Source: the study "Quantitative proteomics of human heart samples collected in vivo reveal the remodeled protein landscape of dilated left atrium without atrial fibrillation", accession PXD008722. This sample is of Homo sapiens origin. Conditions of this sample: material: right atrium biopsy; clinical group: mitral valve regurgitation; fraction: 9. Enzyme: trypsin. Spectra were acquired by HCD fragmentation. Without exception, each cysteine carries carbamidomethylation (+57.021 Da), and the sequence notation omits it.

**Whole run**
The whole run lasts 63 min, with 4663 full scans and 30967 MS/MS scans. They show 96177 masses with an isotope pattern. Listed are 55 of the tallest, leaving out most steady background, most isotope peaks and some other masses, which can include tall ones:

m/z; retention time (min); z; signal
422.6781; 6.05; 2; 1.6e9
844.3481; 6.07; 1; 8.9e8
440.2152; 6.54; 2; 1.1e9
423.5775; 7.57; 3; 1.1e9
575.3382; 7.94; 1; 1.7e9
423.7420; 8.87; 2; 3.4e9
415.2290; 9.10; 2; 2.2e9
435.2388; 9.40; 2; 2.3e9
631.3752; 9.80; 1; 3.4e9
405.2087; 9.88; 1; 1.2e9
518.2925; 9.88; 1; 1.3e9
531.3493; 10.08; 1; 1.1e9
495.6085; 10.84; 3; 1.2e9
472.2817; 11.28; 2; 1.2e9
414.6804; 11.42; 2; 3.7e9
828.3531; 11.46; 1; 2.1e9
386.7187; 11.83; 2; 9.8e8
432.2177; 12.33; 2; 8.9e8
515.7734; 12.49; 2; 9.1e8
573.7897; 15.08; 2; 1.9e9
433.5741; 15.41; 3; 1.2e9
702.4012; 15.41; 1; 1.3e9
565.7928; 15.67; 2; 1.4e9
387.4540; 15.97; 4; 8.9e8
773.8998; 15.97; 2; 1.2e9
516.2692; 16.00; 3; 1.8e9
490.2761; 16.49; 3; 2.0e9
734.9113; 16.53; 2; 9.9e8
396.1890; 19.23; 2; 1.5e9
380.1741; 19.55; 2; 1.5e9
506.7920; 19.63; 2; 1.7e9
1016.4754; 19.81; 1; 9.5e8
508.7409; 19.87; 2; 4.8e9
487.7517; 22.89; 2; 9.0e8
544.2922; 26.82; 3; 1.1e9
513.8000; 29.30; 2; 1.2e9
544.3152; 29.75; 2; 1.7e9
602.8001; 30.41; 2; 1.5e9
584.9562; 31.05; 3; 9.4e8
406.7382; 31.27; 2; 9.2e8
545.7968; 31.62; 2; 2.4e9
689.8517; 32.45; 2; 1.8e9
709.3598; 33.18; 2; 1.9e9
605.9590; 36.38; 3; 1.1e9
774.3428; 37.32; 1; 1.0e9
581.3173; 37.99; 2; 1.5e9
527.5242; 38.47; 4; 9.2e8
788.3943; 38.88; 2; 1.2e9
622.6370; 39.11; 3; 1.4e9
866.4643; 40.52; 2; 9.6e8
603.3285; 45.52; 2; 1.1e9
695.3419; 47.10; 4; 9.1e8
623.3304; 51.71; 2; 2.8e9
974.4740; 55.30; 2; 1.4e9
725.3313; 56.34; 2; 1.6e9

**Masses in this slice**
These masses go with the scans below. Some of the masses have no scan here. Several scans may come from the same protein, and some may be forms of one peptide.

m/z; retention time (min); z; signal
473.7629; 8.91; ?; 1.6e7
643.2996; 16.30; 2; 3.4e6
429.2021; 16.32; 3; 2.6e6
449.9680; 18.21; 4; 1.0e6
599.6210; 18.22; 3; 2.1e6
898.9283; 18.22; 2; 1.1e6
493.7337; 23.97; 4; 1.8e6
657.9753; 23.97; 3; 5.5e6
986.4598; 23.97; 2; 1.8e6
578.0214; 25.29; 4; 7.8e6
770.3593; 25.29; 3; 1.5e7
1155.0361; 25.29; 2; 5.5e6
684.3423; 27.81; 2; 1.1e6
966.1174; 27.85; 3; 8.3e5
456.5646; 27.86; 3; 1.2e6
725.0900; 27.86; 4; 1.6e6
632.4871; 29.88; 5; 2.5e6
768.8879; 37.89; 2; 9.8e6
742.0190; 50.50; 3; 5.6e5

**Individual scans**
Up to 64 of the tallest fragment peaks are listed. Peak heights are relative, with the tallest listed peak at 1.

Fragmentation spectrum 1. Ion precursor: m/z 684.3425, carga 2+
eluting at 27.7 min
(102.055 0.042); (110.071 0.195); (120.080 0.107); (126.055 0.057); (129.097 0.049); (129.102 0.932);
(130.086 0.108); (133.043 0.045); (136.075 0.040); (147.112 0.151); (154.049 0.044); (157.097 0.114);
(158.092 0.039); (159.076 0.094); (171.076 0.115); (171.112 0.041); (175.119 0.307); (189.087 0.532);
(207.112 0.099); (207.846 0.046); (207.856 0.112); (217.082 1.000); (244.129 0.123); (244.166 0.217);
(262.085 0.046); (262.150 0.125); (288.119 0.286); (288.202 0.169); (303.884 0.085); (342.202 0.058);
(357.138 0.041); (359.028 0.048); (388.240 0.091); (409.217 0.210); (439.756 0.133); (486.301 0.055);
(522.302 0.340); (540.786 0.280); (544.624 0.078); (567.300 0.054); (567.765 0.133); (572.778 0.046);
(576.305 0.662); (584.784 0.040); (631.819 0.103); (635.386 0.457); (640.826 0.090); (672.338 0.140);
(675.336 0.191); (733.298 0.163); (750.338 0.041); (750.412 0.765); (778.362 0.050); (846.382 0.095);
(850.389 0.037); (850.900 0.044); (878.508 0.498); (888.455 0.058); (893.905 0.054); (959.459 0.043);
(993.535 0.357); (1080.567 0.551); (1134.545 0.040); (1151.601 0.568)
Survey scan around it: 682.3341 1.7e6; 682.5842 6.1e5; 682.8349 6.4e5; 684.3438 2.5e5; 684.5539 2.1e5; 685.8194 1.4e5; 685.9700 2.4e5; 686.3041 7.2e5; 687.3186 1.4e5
Peak identities: 175.119 is y1, 262.150 is y2, 409.217 is y3, 522.302 is y4, 635.386 is y5, 750.412 is y6, 878.508 is y7, 439.756 is y7 2+, 993.535 is y8, 1080.567 is y9, 540.786 is y9 2+, 1151.601 is y10, 576.305 is y10 2+, 640.826 is y11 2+, 217.082 is b2, 288.119 is b3, 733.298 is b7, 846.382 is b8, 959.459 is b9, 158.092 is y1-NH3, 567.300 is y10-H2O 2+, 631.819 is y11-H2O 2+, 357.138 is b4-H2O, 189.087 is a2, 675.336 is prec-H2O 2+, 159.076 is internal AS, 244.129 is internal DK, 342.202 is internal DIL, 102.055 is immonium E, 120.080 is immonium F
Best hit: SEASDKDILFSR
Reliability: high, 99%

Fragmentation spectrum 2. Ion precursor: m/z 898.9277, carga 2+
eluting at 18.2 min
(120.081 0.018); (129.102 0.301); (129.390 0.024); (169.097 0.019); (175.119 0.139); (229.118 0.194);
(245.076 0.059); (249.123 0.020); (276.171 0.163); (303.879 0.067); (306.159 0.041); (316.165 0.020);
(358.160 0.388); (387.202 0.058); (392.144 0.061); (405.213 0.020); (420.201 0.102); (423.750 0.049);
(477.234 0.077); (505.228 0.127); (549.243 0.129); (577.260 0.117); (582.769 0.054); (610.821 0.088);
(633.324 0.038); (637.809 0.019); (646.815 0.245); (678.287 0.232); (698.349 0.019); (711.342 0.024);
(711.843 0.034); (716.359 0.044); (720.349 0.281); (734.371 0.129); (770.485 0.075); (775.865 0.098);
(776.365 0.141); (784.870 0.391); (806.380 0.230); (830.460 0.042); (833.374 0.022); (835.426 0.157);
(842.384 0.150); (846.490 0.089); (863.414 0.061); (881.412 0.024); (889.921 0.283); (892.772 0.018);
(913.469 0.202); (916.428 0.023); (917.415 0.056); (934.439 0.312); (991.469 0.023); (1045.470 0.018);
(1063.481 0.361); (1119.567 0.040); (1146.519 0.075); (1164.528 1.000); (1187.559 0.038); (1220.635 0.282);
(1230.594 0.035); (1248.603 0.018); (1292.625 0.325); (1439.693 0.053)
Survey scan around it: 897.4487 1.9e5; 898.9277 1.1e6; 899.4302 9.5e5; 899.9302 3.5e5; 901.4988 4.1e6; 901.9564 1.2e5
Peak identities: 175.119 is y1, 306.159 is y2, 420.201 is y3, 549.243 is y4, 678.287 is y5, 806.380 is y6, 934.439 is y7, 1063.481 is y8, 1164.528 is y9, 582.769 is y9 2+, 1292.625 is y10, 646.815 is y10 2+, 1439.693 is y11, 720.349 is y11 2+, 784.870 is y12 2+, 842.384 is y13 2+, 229.118 is b2, 358.160 is b3, 505.228 is b4, 633.324 is b5, 734.371 is b6, 863.414 is b7, 991.469 is b8, 1119.567 is b9, 1248.603 is b10, 916.428 is y7-H2O, 917.415 is y7-NH3, 1045.470 is y8-H2O, 1146.519 is y9-H2O, 637.809 is y10-H2O 2+, 711.342 is y11-H2O 2+, 711.843 is y11-NH3 2+, 775.865 is y12-H2O 2+, 776.365 is y12-NH3 2+, 833.374 is y13-H2O 2+, 716.359 is b6-H2O, 1230.594 is b10-H2O, 477.234 is a4, 889.921 is prec-H2O 2+, 245.076 is internal DE, 276.171 is internal FK, 387.202 is internal EFK-H2O, 392.144 is internal DEF, 405.213 is internal EFK, 120.081 is immonium F
Best hit: IDEFKTEQKEENMR
Reliability: high, 99%

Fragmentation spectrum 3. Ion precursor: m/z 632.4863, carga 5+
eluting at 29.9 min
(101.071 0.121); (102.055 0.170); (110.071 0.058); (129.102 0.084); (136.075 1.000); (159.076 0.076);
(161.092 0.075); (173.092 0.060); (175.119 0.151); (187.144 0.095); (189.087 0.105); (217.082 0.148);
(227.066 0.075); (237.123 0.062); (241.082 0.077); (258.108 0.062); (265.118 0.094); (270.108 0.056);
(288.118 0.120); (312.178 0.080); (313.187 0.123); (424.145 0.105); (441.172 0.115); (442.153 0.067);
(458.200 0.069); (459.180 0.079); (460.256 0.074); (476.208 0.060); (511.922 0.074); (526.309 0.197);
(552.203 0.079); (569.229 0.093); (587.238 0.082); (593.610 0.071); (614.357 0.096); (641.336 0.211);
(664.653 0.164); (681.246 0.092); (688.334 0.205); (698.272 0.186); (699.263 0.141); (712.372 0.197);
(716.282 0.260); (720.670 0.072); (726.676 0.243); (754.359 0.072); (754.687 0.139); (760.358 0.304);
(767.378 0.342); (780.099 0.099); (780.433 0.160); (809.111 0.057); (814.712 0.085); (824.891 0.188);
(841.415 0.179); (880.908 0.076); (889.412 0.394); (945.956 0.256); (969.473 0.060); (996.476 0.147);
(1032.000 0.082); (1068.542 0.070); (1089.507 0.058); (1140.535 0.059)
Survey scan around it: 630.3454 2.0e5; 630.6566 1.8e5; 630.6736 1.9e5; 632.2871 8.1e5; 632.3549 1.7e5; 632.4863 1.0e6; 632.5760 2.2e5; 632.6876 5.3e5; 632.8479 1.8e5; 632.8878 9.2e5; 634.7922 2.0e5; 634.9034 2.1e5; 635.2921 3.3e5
Peak identities: 175.119 is y1, 312.178 is y2, 526.309 is y4, 641.336 is y5, 712.372 is y6, 841.415 is y7, 969.473 is y8, 1068.542 is y9, 767.378 is y13 2+, 511.922 is y13 3+, 824.891 is y14 2+, 889.412 is y15 2+, 945.956 is y16 2+, 996.476 is y17 2+, 664.653 is y17 3+, 1032.000 is y18 2+, 688.334 is y18 3+, 1089.507 is y19 2+, 726.676 is y19 3+, 760.358 is y20 3+, 814.712 is y21 3+, 459.180 is b5, 587.238 is b6, 716.282 is b7, 880.908 is y15-NH3 2+, 227.066 is b2-NH3, 441.172 is b5-H2O, 442.153 is b5-NH3, 569.229 is b6-H2O, 698.272 is b7-H2O, 699.263 is b7-NH3, 101.071 is a1, 159.076 is internal GT, 173.092 is internal AT, 189.087 is internal TD-CO, 217.082 is internal TD, 237.123 is internal YT-CO, 258.108 is internal QE, 265.118 is internal YT, 270.108 is internal TDA-H2O, 288.118 is internal TDA, 102.055 is immonium E, 110.071 is immonium H, 136.075 is immonium Y
Best hit: QDGGTQEYTDATLEDHRGDVQEADTLHR picked at isotope +1
Reliability: high, 99%

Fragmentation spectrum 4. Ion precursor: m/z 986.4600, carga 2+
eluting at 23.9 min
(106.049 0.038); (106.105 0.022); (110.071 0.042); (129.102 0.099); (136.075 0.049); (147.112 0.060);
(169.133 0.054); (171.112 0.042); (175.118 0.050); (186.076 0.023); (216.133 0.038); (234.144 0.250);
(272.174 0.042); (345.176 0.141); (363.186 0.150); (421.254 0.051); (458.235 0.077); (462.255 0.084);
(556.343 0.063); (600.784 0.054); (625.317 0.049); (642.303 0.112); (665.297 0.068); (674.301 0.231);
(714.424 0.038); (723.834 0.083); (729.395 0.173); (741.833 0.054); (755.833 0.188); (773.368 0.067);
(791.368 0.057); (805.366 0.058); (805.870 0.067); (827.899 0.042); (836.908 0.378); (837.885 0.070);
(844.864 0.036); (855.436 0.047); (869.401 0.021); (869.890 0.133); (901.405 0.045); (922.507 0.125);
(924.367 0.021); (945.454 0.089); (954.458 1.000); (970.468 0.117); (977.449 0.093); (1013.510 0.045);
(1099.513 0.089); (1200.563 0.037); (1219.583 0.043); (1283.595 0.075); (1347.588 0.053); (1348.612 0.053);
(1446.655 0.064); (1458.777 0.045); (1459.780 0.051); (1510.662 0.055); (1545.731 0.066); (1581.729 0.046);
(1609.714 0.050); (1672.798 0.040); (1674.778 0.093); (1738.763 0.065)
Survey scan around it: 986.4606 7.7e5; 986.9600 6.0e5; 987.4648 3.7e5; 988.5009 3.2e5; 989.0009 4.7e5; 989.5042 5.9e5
Peak identities: 147.112 is y1, 234.144 is y2, 363.186 is y3, 462.255 is y4, 625.317 is y5, 844.864 is y13 2+, 901.405 is y14 2+, 171.112 is b2, 421.254 is b4, 855.436 is b7, 970.468 is b8, 1099.513 is b9, 1200.563 is b10, 600.784 is b10 2+, 1347.588 is b11, 674.301 is b11 2+, 1510.662 is b12, 755.833 is b12 2+, 1609.714 is b13, 805.366 is b13 2+, 1738.763 is b14, 869.890 is b14 2+, 129.102 is y1-H2O, 216.133 is y2-H2O, 345.176 is y3-H2O, 869.401 is y14-CH4SO 2+, 1283.595 is b11-CH4SO, 665.297 is b11-H2O 2+, 1446.655 is b12-CH4SO, 1545.731 is b13-CH4SO, 1674.778 is b14-CH4SO, 1581.729 is a13, 954.458 is prec-CH4SO 2+, 977.449 is prec-H2O 2+, 110.071 is immonium H, 136.075 is immonium Y, 805.870 is b13 2+ M+1
Best hit: AVIHYRDDETM(+15.99)YVESK
Reliability: high, 99%

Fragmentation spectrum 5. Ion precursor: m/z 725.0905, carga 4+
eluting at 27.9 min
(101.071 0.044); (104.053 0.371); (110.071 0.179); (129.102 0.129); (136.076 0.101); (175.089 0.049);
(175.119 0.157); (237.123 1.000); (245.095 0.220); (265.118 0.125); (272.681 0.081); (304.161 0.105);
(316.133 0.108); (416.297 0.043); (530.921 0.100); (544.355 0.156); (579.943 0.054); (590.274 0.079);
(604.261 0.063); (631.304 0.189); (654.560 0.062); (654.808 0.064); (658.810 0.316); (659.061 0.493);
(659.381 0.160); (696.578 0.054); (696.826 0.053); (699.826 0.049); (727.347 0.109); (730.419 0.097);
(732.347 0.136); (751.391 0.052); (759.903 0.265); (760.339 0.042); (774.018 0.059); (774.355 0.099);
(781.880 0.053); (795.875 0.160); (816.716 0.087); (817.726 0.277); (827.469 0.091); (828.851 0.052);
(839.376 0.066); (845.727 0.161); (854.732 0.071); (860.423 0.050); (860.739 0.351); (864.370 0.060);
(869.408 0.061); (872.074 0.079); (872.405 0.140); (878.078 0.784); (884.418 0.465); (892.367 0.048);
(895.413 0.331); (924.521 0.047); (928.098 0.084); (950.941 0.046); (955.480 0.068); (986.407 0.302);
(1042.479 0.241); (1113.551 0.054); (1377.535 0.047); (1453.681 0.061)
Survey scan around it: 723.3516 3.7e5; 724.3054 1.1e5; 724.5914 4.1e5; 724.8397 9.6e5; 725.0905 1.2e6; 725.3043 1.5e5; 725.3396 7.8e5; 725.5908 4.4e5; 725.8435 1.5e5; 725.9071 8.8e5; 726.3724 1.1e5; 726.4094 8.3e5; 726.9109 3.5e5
Peak identities: 175.119 is y1, 304.161 is y2, 631.304 is y5, 732.347 is y6, 895.413 is y7, 1042.479 is y8, 590.274 is y9 2+, 760.339 is y12 2+, 839.376 is y14 2+, 774.018 is y19 3+, 816.716 is y20 3+, 845.727 is y21 3+, 878.078 is y22 3+, 658.810 is y22 4+, 265.118 is b2, 237.123 is a2, 110.071 is immonium H, 136.076 is immonium Y, 659.061 is y22 4+ M+1, 774.355 is y19 3+ M+1
Best hit: TYPSKIEREDGTPNEHFYTPTEER picked at isotope +1
Reliability: high, 99%

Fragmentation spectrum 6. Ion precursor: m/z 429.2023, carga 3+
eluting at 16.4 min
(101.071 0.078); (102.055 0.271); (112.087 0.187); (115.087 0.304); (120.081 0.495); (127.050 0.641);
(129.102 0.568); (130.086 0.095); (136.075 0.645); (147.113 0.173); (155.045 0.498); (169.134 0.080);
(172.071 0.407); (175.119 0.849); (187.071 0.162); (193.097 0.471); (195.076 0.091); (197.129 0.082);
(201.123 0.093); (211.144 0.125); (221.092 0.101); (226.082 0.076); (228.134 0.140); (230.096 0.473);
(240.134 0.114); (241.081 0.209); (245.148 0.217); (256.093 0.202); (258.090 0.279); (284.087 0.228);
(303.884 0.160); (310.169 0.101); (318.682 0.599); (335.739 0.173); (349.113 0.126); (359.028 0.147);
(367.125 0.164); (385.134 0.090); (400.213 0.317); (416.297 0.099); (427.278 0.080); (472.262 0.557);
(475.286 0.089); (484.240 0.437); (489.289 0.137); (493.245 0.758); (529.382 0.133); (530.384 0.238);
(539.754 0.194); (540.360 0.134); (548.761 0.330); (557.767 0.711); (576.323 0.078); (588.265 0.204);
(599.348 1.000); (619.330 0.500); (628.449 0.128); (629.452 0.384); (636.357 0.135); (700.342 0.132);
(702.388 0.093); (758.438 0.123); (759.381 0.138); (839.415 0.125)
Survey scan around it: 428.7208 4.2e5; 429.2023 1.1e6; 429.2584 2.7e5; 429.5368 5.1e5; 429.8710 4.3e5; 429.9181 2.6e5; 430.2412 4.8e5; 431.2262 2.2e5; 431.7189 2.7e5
Peak identities: 175.119 is y1, 489.289 is y4, 245.148 is y4 2+, 636.357 is y5, 318.682 is y5 2+, 400.213 is y6 2+, 493.245 is y8 2+, 557.767 is y9 2+, 172.071 is b2, 472.262 is y4-NH3, 619.330 is y5-NH3, 310.169 is y5-NH3 2+, 839.415 is y7-NH3, 484.240 is y8-H2O 2+, 548.761 is y9-H2O 2+, 155.045 is b2-NH3, 284.087 is b3-NH3, 187.071 is internal EG, 193.097 is internal GY-CO, 221.092 is internal GY, 102.055 is immonium E, 112.087 is immonium R-NH3, 120.081 is immonium F, 136.075 is immonium Y
Best hit: GNEEGYFGTRR
Reliability: high, 99%

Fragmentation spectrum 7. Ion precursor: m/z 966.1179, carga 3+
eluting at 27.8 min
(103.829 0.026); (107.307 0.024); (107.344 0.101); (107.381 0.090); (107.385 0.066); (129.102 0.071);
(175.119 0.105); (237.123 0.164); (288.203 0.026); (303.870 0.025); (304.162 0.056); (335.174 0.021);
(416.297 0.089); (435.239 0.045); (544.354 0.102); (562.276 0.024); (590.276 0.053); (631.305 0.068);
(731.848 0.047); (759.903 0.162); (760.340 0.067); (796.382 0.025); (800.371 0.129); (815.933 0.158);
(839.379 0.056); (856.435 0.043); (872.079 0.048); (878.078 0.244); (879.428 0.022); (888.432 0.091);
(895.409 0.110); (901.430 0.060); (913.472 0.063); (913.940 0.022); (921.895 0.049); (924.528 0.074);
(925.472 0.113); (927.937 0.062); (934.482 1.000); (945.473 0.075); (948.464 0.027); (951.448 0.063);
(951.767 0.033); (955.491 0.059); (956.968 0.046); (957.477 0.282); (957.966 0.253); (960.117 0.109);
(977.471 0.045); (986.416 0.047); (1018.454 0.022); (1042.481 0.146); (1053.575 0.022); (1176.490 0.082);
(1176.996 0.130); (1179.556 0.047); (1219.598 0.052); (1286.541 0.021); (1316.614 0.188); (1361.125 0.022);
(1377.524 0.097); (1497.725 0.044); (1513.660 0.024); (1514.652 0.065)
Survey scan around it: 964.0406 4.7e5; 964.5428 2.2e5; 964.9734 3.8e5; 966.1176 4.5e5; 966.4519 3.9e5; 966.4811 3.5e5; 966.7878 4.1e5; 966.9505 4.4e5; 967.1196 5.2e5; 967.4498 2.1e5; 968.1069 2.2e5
Peak identities: 175.119 is y1, 304.162 is y2, 631.305 is y5, 895.409 is y7, 1042.481 is y8, 1179.556 is y9, 590.276 is y9 2+, 760.340 is y12 2+, 839.379 is y14 2+, 1316.614 is y22 2+, 878.078 is y22 3+, 1219.598 is b10, 927.937 is b16 2+, 237.123 is a2, 960.117 is prec-H2O 3+
Best hit: TYPSKIEREDGTPNEHFYTPTEER
Reliability: fairly high, 90%
Likely co-fragmented peptide: ARVEVERDNLAEDIM(+15.99)R, charge 2, m/z 966.48; its peaks: 435.239 is y3, 955.491 is b8, 977.471 is y8, 1497.725 is b13

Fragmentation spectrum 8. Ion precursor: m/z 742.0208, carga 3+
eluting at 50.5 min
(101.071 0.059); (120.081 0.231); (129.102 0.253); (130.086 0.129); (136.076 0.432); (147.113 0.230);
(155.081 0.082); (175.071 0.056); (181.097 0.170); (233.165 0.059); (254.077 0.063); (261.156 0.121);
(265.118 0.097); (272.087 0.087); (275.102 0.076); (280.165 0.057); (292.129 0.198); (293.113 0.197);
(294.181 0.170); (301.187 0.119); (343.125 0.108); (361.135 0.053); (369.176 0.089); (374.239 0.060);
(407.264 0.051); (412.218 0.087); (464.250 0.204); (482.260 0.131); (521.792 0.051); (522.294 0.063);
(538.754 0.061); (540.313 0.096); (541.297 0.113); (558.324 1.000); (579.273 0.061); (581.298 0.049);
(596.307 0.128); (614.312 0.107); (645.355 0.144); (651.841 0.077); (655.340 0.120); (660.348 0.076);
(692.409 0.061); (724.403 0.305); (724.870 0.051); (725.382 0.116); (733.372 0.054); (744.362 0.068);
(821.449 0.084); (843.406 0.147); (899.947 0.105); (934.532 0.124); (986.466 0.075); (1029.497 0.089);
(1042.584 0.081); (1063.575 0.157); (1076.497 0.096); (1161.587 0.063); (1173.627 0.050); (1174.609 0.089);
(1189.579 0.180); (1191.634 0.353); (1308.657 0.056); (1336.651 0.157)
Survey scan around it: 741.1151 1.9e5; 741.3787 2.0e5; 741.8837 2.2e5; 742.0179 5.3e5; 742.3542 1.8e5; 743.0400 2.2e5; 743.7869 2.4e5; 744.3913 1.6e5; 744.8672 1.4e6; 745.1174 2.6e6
Peak identities: 147.113 is y1, 301.187 is y3, 464.250 is y4, 1029.497 is y9, 361.135 is b4, 129.102 is y1-H2O, 130.086 is y1-NH3, 272.087 is b3-H2O, 343.125 is b4-H2O, 175.071 is a2, 136.076 is immonium Y
Best hit: DSSAIVYEESLGEEIHYPGK picked at isotope +1
Reliability: fairly high, 90%

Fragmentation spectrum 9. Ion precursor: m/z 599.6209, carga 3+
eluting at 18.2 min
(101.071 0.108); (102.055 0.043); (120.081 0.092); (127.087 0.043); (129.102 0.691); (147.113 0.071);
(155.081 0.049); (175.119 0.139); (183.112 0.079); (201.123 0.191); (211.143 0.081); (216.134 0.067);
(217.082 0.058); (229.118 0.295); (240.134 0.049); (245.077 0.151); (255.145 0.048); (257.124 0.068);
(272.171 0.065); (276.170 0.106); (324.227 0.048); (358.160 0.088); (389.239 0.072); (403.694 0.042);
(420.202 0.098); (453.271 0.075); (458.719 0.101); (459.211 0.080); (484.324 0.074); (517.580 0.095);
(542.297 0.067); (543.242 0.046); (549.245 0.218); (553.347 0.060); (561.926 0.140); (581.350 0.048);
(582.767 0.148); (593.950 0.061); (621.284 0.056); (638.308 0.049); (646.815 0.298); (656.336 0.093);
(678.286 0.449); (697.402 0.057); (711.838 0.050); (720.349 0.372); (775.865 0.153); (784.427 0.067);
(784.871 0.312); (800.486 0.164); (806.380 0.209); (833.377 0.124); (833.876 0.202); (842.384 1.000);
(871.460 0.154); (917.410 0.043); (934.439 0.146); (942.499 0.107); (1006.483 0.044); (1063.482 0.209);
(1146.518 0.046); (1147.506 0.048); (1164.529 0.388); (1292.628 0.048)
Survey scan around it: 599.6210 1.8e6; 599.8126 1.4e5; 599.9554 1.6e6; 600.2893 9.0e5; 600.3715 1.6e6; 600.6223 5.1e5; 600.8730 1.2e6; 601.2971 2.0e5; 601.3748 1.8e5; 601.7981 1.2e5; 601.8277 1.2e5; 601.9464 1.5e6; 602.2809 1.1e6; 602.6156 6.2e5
Same neutral mass as scan 2, in a different charge state and at about the same time. Shared peaks include scan 2's y8, y9, y9 2+, y10, y10 2+, y11 2+, y12 2+ and y13 2+.
Peak identities: 175.119 is y1, 420.202 is y3, 549.245 is y4, 678.286 is y5, 806.380 is y6, 403.694 is y6 2+, 934.439 is y7, 1063.482 is y8, 1164.529 is y9, 582.767 is y9 2+, 1292.628 is y10, 646.815 is y10 2+, 720.349 is y11 2+, 784.871 is y12 2+, 842.384 is y13 2+, 561.926 is y13 3+, 229.118 is b2, 358.160 is b3, 917.410 is y7-NH3, 458.719 is y7-H2O 2+, 459.211 is y7-NH3 2+, 1146.518 is y9-H2O, 1147.506 is y9-NH3, 638.308 is y10-NH3 2+, 711.838 is y11-NH3 2+, 775.865 is y12-H2O 2+, 833.377 is y13-H2O 2+, 833.876 is y13-NH3 2+, 201.123 is a2, 593.950 is prec-NH3 3+, 217.082 is internal DE-CO, 245.077 is internal DE, 276.170 is internal FK, 101.071 is immonium Q, 102.055 is immonium E, 120.081 is immonium F
Best hit: IDEFKTEQKEENMR
Reliability: high, 99%

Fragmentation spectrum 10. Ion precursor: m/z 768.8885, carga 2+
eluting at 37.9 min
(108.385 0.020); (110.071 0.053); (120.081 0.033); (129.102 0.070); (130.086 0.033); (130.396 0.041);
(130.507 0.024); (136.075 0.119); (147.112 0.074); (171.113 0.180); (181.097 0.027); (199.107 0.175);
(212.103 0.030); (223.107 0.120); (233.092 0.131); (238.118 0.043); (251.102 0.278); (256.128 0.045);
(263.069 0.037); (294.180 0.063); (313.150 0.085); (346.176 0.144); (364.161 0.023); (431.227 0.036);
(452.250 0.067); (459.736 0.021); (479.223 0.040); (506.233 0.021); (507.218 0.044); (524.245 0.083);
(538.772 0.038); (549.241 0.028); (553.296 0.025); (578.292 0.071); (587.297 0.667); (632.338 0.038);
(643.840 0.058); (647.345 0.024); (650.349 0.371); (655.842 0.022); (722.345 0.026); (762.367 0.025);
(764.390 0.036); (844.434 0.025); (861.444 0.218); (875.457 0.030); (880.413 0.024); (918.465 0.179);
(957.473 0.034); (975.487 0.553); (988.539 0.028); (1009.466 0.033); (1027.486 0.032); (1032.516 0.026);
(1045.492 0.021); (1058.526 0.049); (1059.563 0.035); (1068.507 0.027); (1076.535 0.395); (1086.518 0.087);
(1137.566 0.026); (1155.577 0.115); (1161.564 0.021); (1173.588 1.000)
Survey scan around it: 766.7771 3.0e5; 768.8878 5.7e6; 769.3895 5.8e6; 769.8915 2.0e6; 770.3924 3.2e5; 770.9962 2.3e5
Peak identities: 147.112 is y1, 294.180 is y2, 452.250 is y4, 553.296 is y5, 650.349 is y6, 764.390 is y7, 861.444 is y8, 431.227 is y8 2+, 918.465 is y9, 459.736 is y9 2+, 975.487 is y10, 1076.535 is y11, 538.772 is y11 2+, 1173.588 is y12, 587.297 is y12 2+, 643.840 is y13 2+, 251.102 is b2, 129.102 is y1-H2O, 130.086 is y1-NH3, 632.338 is y6-H2O, 957.473 is y10-H2O, 1058.526 is y11-H2O, 1155.577 is y12-H2O, 578.292 is y12-H2O 2+, 233.092 is b2-H2O, 346.176 is b3-H2O, 223.107 is a2, 171.113 is internal PT-CO, 181.097 is internal PT-H2O, 199.107 is internal PT, 212.103 is internal PN, 238.118 is internal PTG-H2O, 256.128 is internal PTG, 313.150 is internal NPT, 524.245 is internal PTGGPN, 120.081 is immonium F, 136.075 is immonium Y
Best hit: YSIPTGGPNPTGTFK
Reliability: high, 99%

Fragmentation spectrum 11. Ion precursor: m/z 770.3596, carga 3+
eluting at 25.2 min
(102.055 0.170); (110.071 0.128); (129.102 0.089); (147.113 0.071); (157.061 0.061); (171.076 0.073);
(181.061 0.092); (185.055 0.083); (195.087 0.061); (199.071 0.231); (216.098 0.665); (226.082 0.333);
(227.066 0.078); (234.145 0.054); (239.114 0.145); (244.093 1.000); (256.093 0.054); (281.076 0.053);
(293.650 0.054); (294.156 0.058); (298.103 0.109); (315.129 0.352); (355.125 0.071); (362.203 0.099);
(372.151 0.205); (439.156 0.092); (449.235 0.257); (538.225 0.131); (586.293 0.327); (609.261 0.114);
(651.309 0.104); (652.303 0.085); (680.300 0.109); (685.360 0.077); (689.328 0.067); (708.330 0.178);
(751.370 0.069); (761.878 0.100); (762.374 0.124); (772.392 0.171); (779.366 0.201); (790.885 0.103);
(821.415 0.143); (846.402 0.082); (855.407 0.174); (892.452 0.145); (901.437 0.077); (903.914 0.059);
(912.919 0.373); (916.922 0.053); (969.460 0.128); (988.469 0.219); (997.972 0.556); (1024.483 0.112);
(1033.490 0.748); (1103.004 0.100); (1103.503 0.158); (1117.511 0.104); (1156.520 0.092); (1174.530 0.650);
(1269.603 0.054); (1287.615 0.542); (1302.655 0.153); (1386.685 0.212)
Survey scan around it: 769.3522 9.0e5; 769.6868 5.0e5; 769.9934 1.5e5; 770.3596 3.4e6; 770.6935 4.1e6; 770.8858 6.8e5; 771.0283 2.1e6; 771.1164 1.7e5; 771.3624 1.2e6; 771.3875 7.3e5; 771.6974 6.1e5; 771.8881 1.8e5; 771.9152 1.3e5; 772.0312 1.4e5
Peak identities: 147.113 is y1, 234.145 is y2, 362.203 is y4, 449.235 is y5, 586.293 is y6, 293.650 is y6 2+, 685.360 is y7, 772.392 is y8, 901.437 is y9, 988.469 is y10, 1117.511 is y11, 1174.530 is y12, 1287.615 is y13, 1386.685 is y14, 762.374 is y15 2+, 790.885 is y16 2+, 855.407 is y17 2+, 912.919 is y18 2+, 969.460 is y19 2+, 997.972 is y20 2+, 1033.490 is y21 2+, 689.328 is y21 3+, 244.093 is b2, 315.129 is b3, 372.151 is b4, 129.102 is y1-H2O, 1156.520 is y12-H2O, 1269.603 is y13-H2O, 846.402 is y17-H2O 2+, 903.914 is y18-H2O 2+, 1024.483 is y21-H2O 2+, 226.082 is b2-H2O, 227.066 is b2-NH3, 298.103 is b3-NH3, 355.125 is b4-NH3, 652.303 is b13-H2O 2+, 216.098 is a2, 195.087 is internal GH, 294.156 is internal GHV, 439.156 is internal DEGH, 102.055 is immonium E, 110.071 is immonium H
Best hit: NEAGIDEGHVIGESESVHSGASK
Reliability: high, 99%

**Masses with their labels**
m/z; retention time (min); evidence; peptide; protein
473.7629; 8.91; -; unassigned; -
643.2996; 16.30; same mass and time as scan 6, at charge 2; GNEEGYFGTRR; FBLN2
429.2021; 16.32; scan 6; GNEEGYFGTRR; FBLN2
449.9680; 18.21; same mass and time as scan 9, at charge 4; IDEFKTEQKEENMR; TTN
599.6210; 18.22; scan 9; IDEFKTEQKEENMR; TTN
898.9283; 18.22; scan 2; IDEFKTEQKEENMR; TTN
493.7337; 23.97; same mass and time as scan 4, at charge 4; AVIHYRDDETM(+15.99)YVESK; ARPC2
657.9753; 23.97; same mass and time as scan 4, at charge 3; AVIHYRDDETM(+15.99)YVESK; ARPC2
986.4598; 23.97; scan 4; AVIHYRDDETM(+15.99)YVESK; ARPC2
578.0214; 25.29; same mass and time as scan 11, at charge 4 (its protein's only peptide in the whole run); NEAGIDEGHVIGESESVHSGASK; MAP4 (rests on one peptide)
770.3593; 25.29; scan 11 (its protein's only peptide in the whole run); NEAGIDEGHVIGESESVHSGASK; MAP4 (rests on one peptide)
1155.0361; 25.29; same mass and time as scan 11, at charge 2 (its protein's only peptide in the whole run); NEAGIDEGHVIGESESVHSGASK; MAP4 (rests on one peptide)
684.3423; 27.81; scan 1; SEASDKDILFSR; TTN
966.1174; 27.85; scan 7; TYPSKIEREDGTPNEHFYTPTEER; TTN
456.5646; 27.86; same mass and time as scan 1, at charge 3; SEASDKDILFSR; TTN
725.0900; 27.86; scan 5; TYPSKIEREDGTPNEHFYTPTEER picked at isotope +1; TTN
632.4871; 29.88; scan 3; QDGGTQEYTDATLEDHRGDVQEADTLHR picked at isotope +1; TTN
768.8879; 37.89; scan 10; YSIPTGGPNPTGTFK; TTN
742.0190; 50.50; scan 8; DSSAIVYEESLGEEIHYPGK picked at isotope +1; TTN

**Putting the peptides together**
- Scans 1, 2, 3, 5, 7, 8, 9 and 10: 6 peptides of Isoform 6 of Titin (TTN, Q8WZ42-6). These scans cover residues 3734-3745, 3916-3929, 4435-4454, 4797-4824 and 5117-5155 of its 5604 residues.